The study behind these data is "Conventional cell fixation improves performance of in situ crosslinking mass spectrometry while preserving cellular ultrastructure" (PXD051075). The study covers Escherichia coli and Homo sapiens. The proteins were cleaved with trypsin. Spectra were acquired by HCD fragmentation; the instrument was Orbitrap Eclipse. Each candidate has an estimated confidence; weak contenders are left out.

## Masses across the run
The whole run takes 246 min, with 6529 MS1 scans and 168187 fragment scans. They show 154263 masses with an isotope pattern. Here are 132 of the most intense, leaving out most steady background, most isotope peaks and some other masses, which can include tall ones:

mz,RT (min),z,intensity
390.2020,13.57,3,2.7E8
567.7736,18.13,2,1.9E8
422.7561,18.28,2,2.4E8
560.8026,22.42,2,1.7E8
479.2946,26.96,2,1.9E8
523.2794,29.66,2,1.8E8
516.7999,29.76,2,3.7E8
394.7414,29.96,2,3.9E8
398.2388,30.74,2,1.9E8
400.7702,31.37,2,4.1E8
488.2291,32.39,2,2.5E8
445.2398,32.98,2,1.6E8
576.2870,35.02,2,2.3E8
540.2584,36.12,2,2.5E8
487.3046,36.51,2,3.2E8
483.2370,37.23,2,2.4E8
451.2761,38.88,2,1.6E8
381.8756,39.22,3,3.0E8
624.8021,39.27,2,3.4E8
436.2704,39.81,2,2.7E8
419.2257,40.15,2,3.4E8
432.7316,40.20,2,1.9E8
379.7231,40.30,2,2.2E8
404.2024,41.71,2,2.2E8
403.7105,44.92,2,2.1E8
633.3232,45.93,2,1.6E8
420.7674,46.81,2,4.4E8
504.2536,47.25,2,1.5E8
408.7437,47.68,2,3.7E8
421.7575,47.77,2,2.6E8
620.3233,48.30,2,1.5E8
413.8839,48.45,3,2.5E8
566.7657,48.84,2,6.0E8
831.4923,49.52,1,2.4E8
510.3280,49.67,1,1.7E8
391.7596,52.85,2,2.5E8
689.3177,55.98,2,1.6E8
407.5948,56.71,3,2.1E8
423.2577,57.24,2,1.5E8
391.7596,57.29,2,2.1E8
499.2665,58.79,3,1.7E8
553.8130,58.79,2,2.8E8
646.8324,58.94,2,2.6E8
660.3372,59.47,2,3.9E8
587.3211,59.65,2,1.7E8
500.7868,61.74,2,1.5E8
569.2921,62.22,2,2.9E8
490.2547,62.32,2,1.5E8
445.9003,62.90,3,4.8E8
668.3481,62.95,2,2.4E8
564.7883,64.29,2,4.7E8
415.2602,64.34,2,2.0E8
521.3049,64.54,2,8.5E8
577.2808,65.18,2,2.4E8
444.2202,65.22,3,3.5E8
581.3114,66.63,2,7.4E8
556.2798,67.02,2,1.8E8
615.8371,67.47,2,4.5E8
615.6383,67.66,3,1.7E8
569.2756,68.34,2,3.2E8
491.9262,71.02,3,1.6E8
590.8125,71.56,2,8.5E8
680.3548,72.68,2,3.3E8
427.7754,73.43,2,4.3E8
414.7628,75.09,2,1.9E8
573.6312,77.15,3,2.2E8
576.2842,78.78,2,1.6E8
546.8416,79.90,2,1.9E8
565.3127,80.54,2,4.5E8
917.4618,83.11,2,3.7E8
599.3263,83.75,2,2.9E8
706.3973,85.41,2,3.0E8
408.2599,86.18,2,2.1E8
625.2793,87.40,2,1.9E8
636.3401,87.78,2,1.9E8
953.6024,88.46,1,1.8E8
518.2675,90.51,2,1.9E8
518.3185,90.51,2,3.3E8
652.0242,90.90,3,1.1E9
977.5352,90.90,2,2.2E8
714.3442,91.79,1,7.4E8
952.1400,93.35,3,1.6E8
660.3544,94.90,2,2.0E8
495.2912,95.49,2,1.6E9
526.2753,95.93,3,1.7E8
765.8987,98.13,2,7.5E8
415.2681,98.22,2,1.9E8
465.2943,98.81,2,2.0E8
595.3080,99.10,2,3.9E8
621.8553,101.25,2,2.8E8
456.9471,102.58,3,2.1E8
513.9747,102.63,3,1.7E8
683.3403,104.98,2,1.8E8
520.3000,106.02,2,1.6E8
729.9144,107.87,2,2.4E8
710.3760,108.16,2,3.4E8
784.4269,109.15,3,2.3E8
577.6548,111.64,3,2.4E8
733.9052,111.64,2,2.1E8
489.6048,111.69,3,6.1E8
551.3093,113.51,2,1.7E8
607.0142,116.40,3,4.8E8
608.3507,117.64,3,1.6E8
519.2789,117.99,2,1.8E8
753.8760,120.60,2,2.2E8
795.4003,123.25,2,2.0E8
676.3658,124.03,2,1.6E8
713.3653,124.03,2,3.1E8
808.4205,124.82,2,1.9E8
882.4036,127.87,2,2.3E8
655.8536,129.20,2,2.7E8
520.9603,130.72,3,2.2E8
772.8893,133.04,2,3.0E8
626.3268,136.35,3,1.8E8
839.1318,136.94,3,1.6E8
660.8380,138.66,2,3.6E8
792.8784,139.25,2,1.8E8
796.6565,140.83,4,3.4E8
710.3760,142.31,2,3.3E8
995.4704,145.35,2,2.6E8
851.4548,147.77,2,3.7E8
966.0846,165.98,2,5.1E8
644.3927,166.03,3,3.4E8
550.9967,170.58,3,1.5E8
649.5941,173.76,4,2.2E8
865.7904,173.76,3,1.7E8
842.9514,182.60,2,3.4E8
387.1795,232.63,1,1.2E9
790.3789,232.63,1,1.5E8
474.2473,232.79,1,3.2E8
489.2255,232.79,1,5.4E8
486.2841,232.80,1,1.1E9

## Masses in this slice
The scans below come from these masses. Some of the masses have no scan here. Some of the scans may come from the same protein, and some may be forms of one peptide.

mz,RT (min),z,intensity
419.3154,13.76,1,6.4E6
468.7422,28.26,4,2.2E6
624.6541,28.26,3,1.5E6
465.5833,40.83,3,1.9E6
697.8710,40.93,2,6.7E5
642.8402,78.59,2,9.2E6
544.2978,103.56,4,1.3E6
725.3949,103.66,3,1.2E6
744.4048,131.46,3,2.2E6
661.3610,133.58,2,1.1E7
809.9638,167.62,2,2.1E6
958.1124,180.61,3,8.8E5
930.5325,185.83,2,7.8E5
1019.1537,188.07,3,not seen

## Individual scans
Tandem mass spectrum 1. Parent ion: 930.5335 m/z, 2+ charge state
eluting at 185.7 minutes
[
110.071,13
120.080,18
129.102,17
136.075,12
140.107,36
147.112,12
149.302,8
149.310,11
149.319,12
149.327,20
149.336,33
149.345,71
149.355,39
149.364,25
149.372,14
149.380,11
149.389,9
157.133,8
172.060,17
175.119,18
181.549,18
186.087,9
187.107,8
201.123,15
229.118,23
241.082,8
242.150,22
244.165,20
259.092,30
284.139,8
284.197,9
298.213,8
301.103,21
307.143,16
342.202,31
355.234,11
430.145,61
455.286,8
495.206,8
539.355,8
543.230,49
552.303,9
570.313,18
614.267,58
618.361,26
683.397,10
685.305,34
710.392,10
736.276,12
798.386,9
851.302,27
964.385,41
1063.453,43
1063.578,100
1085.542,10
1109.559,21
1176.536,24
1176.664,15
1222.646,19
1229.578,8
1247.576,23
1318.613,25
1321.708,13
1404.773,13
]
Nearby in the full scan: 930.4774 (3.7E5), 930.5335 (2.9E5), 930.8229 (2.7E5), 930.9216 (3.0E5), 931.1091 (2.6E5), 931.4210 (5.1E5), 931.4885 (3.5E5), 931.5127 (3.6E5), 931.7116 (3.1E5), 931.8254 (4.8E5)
Annotated peaks: 147.112 (y1+), 618.361 (y6+), 1109.559 (y11+), 1222.646 (y12+), 1321.708 (y13+), 242.150 (b2+), 355.234 (b3+), 539.355 (b4+), 129.102 (y1-H2O+), 187.107 (y2-NH3+), 120.080 (imm F)
Leading candidate: GK[+56.0262]LK[+56.0262]VLGTAFDPFLGGK [40%]; else EVILDLIPYESIVVTR isolated at M+1 [5%]
The evidence is split between these peptides.
Source protein: Heat shock protein 105 kDa (HSPH1, Q92598), if the peptide is right

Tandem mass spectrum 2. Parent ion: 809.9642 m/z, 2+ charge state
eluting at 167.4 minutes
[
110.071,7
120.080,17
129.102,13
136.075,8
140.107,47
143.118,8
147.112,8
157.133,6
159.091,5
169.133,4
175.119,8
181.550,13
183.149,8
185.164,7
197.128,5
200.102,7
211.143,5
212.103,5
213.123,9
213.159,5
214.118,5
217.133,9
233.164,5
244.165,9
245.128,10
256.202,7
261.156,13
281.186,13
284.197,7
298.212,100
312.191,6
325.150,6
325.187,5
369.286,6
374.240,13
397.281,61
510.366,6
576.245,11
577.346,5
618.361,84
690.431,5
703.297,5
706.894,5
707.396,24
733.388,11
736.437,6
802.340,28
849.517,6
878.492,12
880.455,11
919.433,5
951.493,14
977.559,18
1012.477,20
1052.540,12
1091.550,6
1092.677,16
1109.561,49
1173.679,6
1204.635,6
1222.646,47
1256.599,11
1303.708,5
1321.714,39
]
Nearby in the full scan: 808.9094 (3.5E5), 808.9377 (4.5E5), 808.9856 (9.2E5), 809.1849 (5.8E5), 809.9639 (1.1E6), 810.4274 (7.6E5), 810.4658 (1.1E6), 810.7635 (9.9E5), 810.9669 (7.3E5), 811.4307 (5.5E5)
Annotated peaks: 147.112 (y1+), 261.156 (y3+), 374.240 (y4+), 618.361 (y6+), 733.388 (y7+), 880.455 (y8+), 951.493 (y9+), 1052.540 (y10+), 1109.561 (y11+), 1222.646 (y12+), 1321.714 (y13+), 298.212 (b2+), 397.281 (b3+), 510.366 (b4+), 129.102 (y1-H2O+), 1091.550 (y11-H2O+), 1204.635 (y12-H2O+), 1303.708 (y13-H2O+), 281.186 (b2-NH3+), 369.286 (a3+), 185.164 (int. VL-CO), 213.159 (int. VL), 217.133 (int. PF-CO), 245.128 (int. PF), 256.202 (int. K[+56.0262]V-CO), 284.197 (int. K[+56.0262]V), 120.080 (imm F)
Leading candidate: LK[+56.0262]VLGTAFDPFLGGK [90%]
Source protein: Heat shock protein 105 kDa (HSPH1, Q92598)

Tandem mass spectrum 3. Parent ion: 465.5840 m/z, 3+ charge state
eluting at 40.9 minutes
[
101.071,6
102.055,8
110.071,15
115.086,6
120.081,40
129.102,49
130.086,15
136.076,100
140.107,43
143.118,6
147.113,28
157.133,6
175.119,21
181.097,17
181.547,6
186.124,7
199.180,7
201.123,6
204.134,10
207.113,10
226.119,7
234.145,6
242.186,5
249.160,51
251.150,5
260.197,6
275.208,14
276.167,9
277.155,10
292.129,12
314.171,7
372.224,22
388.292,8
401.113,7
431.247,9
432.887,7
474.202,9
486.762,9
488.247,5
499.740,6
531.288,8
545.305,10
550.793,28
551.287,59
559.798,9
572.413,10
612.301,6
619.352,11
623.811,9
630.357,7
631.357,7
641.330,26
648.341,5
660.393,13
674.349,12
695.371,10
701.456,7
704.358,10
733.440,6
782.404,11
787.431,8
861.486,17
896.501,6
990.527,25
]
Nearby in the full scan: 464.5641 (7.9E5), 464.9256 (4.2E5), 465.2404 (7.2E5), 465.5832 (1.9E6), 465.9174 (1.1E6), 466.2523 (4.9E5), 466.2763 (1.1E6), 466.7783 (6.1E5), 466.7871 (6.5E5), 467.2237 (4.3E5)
Annotated peaks: 147.113 (y1+), 275.208 (y2+), 388.292 (y3+), 572.413 (y4+), 701.456 (y5+), 861.486 (y6+), 431.247 (y6++), 990.527 (y7+), 559.798 (y8++), 641.330 (y9++), 277.155 (b2+), 129.102 (y1-H2O+), 130.086 (y1-NH3+), 486.762 (y7-H2O++), 550.793 (y8-H2O++), 551.287 (y8-NH3++), 249.160 (a2+), 242.186 (int. LK), 292.129 (int. YQ), 314.171 (int. EK[+56.0262]), 474.202 (int. C[+57.0215]EK[+56.0262]), 101.071 (imm Q), 102.055 (imm E), 136.076 (imm Y)
Leading candidate: LYQEC[+57.0215]EK[+56.0262]LKK [90%]
Source protein: Heat shock protein 105 kDa (HSPH1, Q92598) (or a close relative)

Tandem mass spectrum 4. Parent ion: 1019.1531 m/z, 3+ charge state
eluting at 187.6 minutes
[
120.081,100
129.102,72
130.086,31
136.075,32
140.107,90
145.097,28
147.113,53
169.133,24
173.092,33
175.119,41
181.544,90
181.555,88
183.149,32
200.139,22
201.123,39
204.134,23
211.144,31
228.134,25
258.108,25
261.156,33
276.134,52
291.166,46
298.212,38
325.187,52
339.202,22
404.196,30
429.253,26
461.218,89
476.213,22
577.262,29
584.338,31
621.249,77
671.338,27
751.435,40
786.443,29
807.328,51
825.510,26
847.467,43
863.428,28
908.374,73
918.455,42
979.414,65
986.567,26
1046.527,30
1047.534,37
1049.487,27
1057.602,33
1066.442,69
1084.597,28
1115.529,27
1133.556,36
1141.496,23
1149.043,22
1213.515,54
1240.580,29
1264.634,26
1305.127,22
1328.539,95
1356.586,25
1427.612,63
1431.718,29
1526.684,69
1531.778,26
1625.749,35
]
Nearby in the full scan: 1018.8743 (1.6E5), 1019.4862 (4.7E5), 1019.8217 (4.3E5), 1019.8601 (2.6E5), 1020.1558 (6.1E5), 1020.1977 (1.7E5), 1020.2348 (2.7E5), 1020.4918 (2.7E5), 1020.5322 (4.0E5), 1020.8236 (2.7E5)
Annotated peaks: 147.113 (y1+), 204.134 (y2+), 291.166 (y3+), 918.455 (y8+), 1049.487 (y9+), 1356.586 (y11+), 298.212 (b2+), 429.253 (b3+), 1133.556 (b10+), 129.102 (y1-H2O+), 130.086 (y1-NH3+), 1115.529 (b10-H2O+), 120.081 (imm F)
Leading candidate: K[+56.0262]LMSSNSTDLPLNIEC[+57.0215]FMNDK[+56.0262]DVSGK [40%]
Source protein: Heat shock protein 105 kDa (HSPH1, Q92598), if the peptide is right

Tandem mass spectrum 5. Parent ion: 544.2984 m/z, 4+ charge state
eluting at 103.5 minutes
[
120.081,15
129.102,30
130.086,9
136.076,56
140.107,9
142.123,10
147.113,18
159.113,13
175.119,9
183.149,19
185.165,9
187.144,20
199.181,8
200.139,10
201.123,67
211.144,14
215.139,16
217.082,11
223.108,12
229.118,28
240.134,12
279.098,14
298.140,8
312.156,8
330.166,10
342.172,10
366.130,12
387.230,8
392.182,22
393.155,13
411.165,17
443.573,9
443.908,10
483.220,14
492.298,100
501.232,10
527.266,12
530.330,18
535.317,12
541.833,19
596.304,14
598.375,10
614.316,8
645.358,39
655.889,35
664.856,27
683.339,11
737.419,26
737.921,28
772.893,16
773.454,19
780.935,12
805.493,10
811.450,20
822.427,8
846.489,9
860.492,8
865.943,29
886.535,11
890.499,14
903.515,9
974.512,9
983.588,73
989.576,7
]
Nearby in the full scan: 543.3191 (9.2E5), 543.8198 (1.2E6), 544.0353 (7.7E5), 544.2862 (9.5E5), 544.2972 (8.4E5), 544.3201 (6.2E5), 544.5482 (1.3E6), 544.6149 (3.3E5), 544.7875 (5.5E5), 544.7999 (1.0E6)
Annotated peaks: 147.113 (y1+), 159.113 (y3++), 530.330 (y6+), 645.358 (y7+), 773.454 (y8+), 387.230 (y8++), 886.535 (y9+), 983.588 (y10+), 492.298 (y10++), 541.833 (y11++), 598.375 (y12++), 655.889 (y13++), 737.419 (y14++), 780.935 (y15++), 501.232 (b4+), 614.316 (b5+), 596.304 (b10++), 129.102 (y1-H2O+), 130.086 (y1-NH3+), 240.134 (b2-H2O+), 483.220 (b4-H2O+), 683.339 (b6-H2O+), 342.172 (b6-H2O++), 183.149 (int. PL-CO), 201.123 (int. LS), 211.144 (int. PL), 229.118 (int. DL), 279.098 (int. YD), 366.130 (int. SYD), 392.182 (int. YDL), 136.076 (imm Y), 737.921 (y14++ M+1)
Leading candidate: EKENLSYDLVPLKN[+0.9840]GGVGIK [99%]
Source protein: Heat shock protein 105 kDa (HSPH1, Q92598)

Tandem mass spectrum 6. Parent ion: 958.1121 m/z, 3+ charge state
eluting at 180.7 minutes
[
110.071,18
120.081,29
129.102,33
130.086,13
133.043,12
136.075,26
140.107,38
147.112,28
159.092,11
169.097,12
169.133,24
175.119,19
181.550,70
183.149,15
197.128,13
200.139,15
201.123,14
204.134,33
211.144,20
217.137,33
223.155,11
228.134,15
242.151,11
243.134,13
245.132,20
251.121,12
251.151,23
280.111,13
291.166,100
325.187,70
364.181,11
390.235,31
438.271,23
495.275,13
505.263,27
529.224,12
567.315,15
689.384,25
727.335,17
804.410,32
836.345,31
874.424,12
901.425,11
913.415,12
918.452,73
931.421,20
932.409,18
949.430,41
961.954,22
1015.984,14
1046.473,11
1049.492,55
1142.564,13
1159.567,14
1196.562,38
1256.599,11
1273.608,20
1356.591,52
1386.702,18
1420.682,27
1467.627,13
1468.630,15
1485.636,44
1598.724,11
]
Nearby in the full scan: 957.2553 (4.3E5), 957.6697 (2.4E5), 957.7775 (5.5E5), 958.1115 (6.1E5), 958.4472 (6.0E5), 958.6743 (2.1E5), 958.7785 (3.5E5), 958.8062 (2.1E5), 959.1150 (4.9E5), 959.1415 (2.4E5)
Annotated peaks: 147.112 (y1+), 204.134 (y2+), 291.166 (y3+), 390.235 (y4+), 505.263 (y5+), 689.384 (y6+), 804.410 (y7+), 918.452 (y8+), 1049.492 (y9+), 1196.562 (y10+), 1356.591 (y11+), 1485.636 (y12+), 1598.724 (y13+), 961.954 (y16++), 245.132 (b2+), 836.345 (b8+), 949.430 (b9+), 1046.473 (b10+), 1159.567 (b11+), 1273.608 (b12+), 1386.702 (b13+), 129.102 (y1-H2O+), 130.086 (y1-NH3+), 901.425 (y8-NH3+), 1467.627 (y12-H2O+), 931.421 (b9-H2O+), 932.409 (b9-NH3+), 217.137 (a2+), 183.149 (int. LP-CO), 200.139 (int. LN-CO), 211.144 (int. LP), 228.134 (int. LN), 243.134 (int. IE), 325.187 (int. PLN), 438.271 (int. LPLN), 529.224 (int. NDK[+56.0262]D), 567.315 (int. PLNIE), 120.081 (imm F), 133.043 (imm C(cam)), 1468.630 (y12-H2O+ M+1)
Leading candidate: LMSSNSTDLPLNIEC[+57.0215]FMNDK[+56.0262]DVSGK isolated at M+1 [90%]
Source protein: Heat shock protein 105 kDa (HSPH1, Q92598)

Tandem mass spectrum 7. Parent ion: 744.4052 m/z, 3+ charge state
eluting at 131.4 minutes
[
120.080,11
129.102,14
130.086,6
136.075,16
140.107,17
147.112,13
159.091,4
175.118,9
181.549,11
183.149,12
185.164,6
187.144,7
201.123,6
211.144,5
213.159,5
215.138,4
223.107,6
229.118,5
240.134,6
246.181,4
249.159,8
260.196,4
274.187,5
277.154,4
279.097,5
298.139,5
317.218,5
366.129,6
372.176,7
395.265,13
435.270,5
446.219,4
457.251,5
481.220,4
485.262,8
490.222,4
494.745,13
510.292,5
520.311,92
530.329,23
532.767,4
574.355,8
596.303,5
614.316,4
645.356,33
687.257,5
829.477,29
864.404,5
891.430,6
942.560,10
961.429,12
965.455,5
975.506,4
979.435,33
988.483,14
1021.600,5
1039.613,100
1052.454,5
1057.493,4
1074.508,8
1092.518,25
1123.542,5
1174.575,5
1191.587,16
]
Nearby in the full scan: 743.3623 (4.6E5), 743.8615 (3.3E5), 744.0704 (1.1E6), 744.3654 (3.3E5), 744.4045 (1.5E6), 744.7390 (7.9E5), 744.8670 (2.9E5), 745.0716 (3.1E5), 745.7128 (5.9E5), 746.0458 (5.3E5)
Annotated peaks: 147.112 (y1+), 260.196 (y2+), 317.218 (y3+), 530.329 (y6+), 645.356 (y7+), 829.477 (y8+), 942.560 (y9+), 1039.613 (y10+), 520.311 (y10++), 614.316 (b5+), 864.404 (b7+), 979.435 (b8+), 490.222 (b8++), 1092.518 (b9+), 1191.587 (b10+), 596.303 (b10++), 129.102 (y1-H2O+), 130.086 (y1-NH3+), 240.134 (b2-H2O+), 961.429 (b8-H2O+), 481.220 (b8-H2O++), 1074.508 (b9-H2O+), 183.149 (int. PL-CO), 185.164 (int. LV-CO), 201.123 (int. LS), 211.144 (int. PL), 213.159 (int. LV), 229.118 (int. DL), 279.097 (int. YD), 366.129 (int. SYD), 395.265 (int. PLK[+56.0262]), 510.292 (int. PLK[+56.0262]N[+0.9840]), 136.075 (imm Y)
Leading candidate: EKENLSYDLVPLK[+56.0262]N[+0.9840]GGVGIK isolated at M+1 [40%]
Source protein: Heat shock protein 105 kDa (HSPH1, Q92598), if the peptide is right

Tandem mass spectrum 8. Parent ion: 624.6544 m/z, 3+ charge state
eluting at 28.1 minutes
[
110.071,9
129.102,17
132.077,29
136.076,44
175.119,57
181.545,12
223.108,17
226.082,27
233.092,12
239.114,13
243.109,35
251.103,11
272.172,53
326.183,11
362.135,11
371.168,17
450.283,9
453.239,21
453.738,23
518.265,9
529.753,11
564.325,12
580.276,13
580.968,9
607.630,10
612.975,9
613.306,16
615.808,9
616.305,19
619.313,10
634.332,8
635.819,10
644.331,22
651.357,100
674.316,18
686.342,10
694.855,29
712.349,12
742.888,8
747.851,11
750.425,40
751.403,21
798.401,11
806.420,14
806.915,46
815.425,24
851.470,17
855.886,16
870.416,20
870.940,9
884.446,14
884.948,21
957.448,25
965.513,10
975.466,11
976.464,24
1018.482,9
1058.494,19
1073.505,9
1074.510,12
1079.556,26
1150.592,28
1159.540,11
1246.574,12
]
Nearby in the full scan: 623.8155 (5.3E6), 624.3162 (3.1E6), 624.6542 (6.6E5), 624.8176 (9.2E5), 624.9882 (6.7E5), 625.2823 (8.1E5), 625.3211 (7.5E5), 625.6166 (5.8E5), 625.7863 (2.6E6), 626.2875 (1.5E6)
Annotated peaks: 175.119 (y1+), 450.283 (y3+), 564.325 (y4+), 651.357 (y5+), 326.183 (y5++), 750.425 (y6+), 851.470 (y7+), 965.513 (y8+), 1079.556 (y9+), 1150.592 (y10+), 644.331 (y11++), 694.855 (y12++), 751.403 (y13++), 815.425 (y14++), 243.109 (b2+), 371.168 (b3+), 634.332 (y5-NH3+), 635.819 (y11-NH3++), 686.342 (y12-NH3++), 742.888 (y13-NH3++), 806.420 (y14-H2O++), 806.915 (y14-NH3++), 870.940 (y15-NH3++), 226.082 (b2-NH3+), 239.114 (int. TH), 110.071 (imm H)
Leading candidate: NQQITHANNTVSNFKR [99%]
Source protein: Heat shock protein 105 kDa (HSPH1, Q92598)

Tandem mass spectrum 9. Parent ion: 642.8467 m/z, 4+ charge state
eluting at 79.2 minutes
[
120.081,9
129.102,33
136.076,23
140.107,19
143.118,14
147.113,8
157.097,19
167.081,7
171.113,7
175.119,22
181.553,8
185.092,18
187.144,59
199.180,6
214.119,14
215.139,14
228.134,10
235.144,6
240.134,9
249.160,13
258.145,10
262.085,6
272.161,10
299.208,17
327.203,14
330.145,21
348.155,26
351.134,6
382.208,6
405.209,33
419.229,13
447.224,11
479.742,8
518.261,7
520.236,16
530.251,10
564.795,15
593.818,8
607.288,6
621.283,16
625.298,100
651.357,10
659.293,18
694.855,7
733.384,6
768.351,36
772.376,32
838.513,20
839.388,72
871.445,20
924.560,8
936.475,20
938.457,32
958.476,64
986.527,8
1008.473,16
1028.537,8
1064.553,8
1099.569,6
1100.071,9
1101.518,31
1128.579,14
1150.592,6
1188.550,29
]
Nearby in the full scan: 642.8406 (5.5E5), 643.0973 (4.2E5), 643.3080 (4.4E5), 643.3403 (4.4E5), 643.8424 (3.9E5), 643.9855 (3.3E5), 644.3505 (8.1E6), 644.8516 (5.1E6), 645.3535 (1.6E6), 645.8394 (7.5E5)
Annotated peaks: 175.119 (y1+), 651.357 (y5+), 1150.592 (y10+), 694.855 (y12++), 936.475 (y16++), 1028.537 (y17++), 1099.569 (y19++), 733.384 (y19+++), 215.139 (b2+), 272.161 (b3+), 187.144 (a2+), 120.081 (imm F), 1100.071 (y19++ M+1)
Leading candidate: TIGVAAK[+56.0262]NQQITHANNTVSNFKR [40%]
Source protein: Heat shock protein 105 kDa (HSPH1, Q92598), if the peptide is right

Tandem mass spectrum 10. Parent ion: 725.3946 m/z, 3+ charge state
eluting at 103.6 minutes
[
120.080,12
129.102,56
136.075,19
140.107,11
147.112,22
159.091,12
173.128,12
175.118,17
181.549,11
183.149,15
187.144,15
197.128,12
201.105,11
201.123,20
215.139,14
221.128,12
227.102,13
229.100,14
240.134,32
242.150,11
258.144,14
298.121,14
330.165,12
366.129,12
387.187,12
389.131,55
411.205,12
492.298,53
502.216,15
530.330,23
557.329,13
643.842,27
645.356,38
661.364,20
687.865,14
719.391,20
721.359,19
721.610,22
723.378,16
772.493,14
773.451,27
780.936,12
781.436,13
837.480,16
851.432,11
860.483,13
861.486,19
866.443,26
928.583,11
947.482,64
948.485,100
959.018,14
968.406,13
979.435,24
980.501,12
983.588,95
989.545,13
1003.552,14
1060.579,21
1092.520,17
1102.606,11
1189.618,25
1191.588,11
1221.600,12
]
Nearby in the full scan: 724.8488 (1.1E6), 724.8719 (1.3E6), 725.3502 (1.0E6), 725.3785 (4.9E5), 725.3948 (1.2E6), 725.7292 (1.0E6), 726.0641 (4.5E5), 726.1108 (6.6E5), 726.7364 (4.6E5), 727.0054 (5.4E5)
The same neutral mass as scan 5, at another charge and at about the same time. Shared peaks include that scan's y1+, y6+, y7+, y8+, y10+, y10++ and y15++.
Annotated peaks: 147.112 (y1+), 530.330 (y6+), 645.356 (y7+), 773.451 (y8+), 983.588 (y10+), 492.298 (y10++), 780.936 (y15++), 837.480 (y16++), 959.018 (y18++), 258.144 (b2+), 387.187 (b3+), 979.435 (b8+), 1092.520 (b9+), 1191.588 (b10+), 851.432 (b15++), 129.102 (y1-H2O+), 240.134 (b2-H2O+), 719.391 (precursor-H2O+++), 366.129 (int. SYD), 136.075 (imm Y), 781.436 (y15++ M+1)
Leading candidate: EKENLSYDLVPLKN[+0.9840]GGVGIK [99%]
Source protein: Heat shock protein 105 kDa (HSPH1, Q92598)

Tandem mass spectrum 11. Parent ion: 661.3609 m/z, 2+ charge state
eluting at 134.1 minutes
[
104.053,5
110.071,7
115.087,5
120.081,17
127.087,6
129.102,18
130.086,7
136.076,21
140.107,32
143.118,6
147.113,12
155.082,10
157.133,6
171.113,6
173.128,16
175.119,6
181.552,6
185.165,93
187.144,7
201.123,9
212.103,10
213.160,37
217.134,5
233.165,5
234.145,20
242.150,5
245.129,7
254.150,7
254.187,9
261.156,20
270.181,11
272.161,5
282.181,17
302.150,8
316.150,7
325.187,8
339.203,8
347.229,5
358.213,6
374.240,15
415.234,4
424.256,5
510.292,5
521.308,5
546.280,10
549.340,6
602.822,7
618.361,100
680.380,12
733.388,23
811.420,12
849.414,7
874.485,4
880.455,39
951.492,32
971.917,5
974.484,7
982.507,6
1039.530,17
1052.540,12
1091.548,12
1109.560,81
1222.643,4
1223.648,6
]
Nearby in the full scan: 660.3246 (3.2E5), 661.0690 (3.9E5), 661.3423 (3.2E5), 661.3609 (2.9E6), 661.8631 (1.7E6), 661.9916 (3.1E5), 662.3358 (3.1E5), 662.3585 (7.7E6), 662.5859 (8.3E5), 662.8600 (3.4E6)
Compared with scan 2, the neutral mass is about 297.21 Da lighter. Recurring here: scan 2's y4+, y6+, y7+, y8+, y9+, y10+, y11+ and y12+. Moved by the same mass: that scan's b4+ to 213.160 (b2+ here).
Annotated peaks: 147.113 (y1+), 261.156 (y3+), 374.240 (y4+), 521.308 (y5+), 618.361 (y6+), 733.388 (y7+), 880.455 (y8+), 951.492 (y9+), 1052.540 (y10+), 1109.560 (y11+), 1222.643 (y12+), 213.160 (b2+), 270.181 (b3+), 129.102 (y1-H2O+), 130.086 (y1-NH3+), 1091.548 (y11-H2O+), 546.280 (y11-H2O++), 602.822 (y12-H2O++), 424.256 (b5-H2O+), 185.165 (a2+), 143.118 (int. LG-CO), 171.113 (int. LG), 217.134 (int. PF-CO), 245.129 (int. PF), 254.150 (int. LGT-H2O), 272.161 (int. LGT), 358.213 (int. PFL), 415.234 (int. PFLG), 120.081 (imm F), 1223.648 (y12+ M+1)
Leading candidate: VLGTAFDPFLGGK [99%]
Source protein: Heat shock protein 105 kDa (HSPH1, Q92598)

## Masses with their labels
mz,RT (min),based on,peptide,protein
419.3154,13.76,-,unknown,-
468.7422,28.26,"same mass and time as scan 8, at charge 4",NQQITHANNTVSNFKR,HSPH1
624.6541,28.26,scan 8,NQQITHANNTVSNFKR,HSPH1
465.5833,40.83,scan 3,LYQEC[+57.0215]EK[+56.0262]LKK,HSPH1 (or a close relative)
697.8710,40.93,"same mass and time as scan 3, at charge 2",LYQEC[+57.0215]EK[+56.0262]LKK,HSPH1 (or a close relative)
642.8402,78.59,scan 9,TIGVAAK[+56.0262]NQQITHANNTVSNFKR (only a guess),"HSPH1, if the peptide is right"
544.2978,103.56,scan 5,EKENLSYDLVPLKN[+0.9840]GGVGIK,HSPH1
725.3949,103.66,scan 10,EKENLSYDLVPLKN[+0.9840]GGVGIK,HSPH1
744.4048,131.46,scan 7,EKENLSYDLVPLK[+56.0262]N[+0.9840]GGVGIK isolated at M+1 (only a guess),"HSPH1, if the peptide is right"
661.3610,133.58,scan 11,VLGTAFDPFLGGK,HSPH1
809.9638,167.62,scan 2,LK[+56.0262]VLGTAFDPFLGGK,HSPH1
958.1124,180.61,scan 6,LMSSNSTDLPLNIEC[+57.0215]FMNDK[+56.0262]DVSGK isolated at M+1,HSPH1
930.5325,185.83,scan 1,GK[+56.0262]LK[+56.0262]VLGTAFDPFLGGK (only a guess),"HSPH1, if the peptide is right"
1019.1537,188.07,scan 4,K[+56.0262]LMSSNSTDLPLNIEC[+57.0215]FMNDK[+56.0262]DVSGK (only a guess),"HSPH1, if the peptide is right"

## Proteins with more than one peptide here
- Scans 2, 3, 5, 6, 8, 10 and 11: 6 peptides of Heat shock protein 105 kDa (HSPH1, Q92598). These scans cover residues 54-69, 83-102, 220-234 and 266-300 of its 858 residues. 1 of the peptides could also come from a close relative. Scans 1, 4, 7 and 9 may belong here too.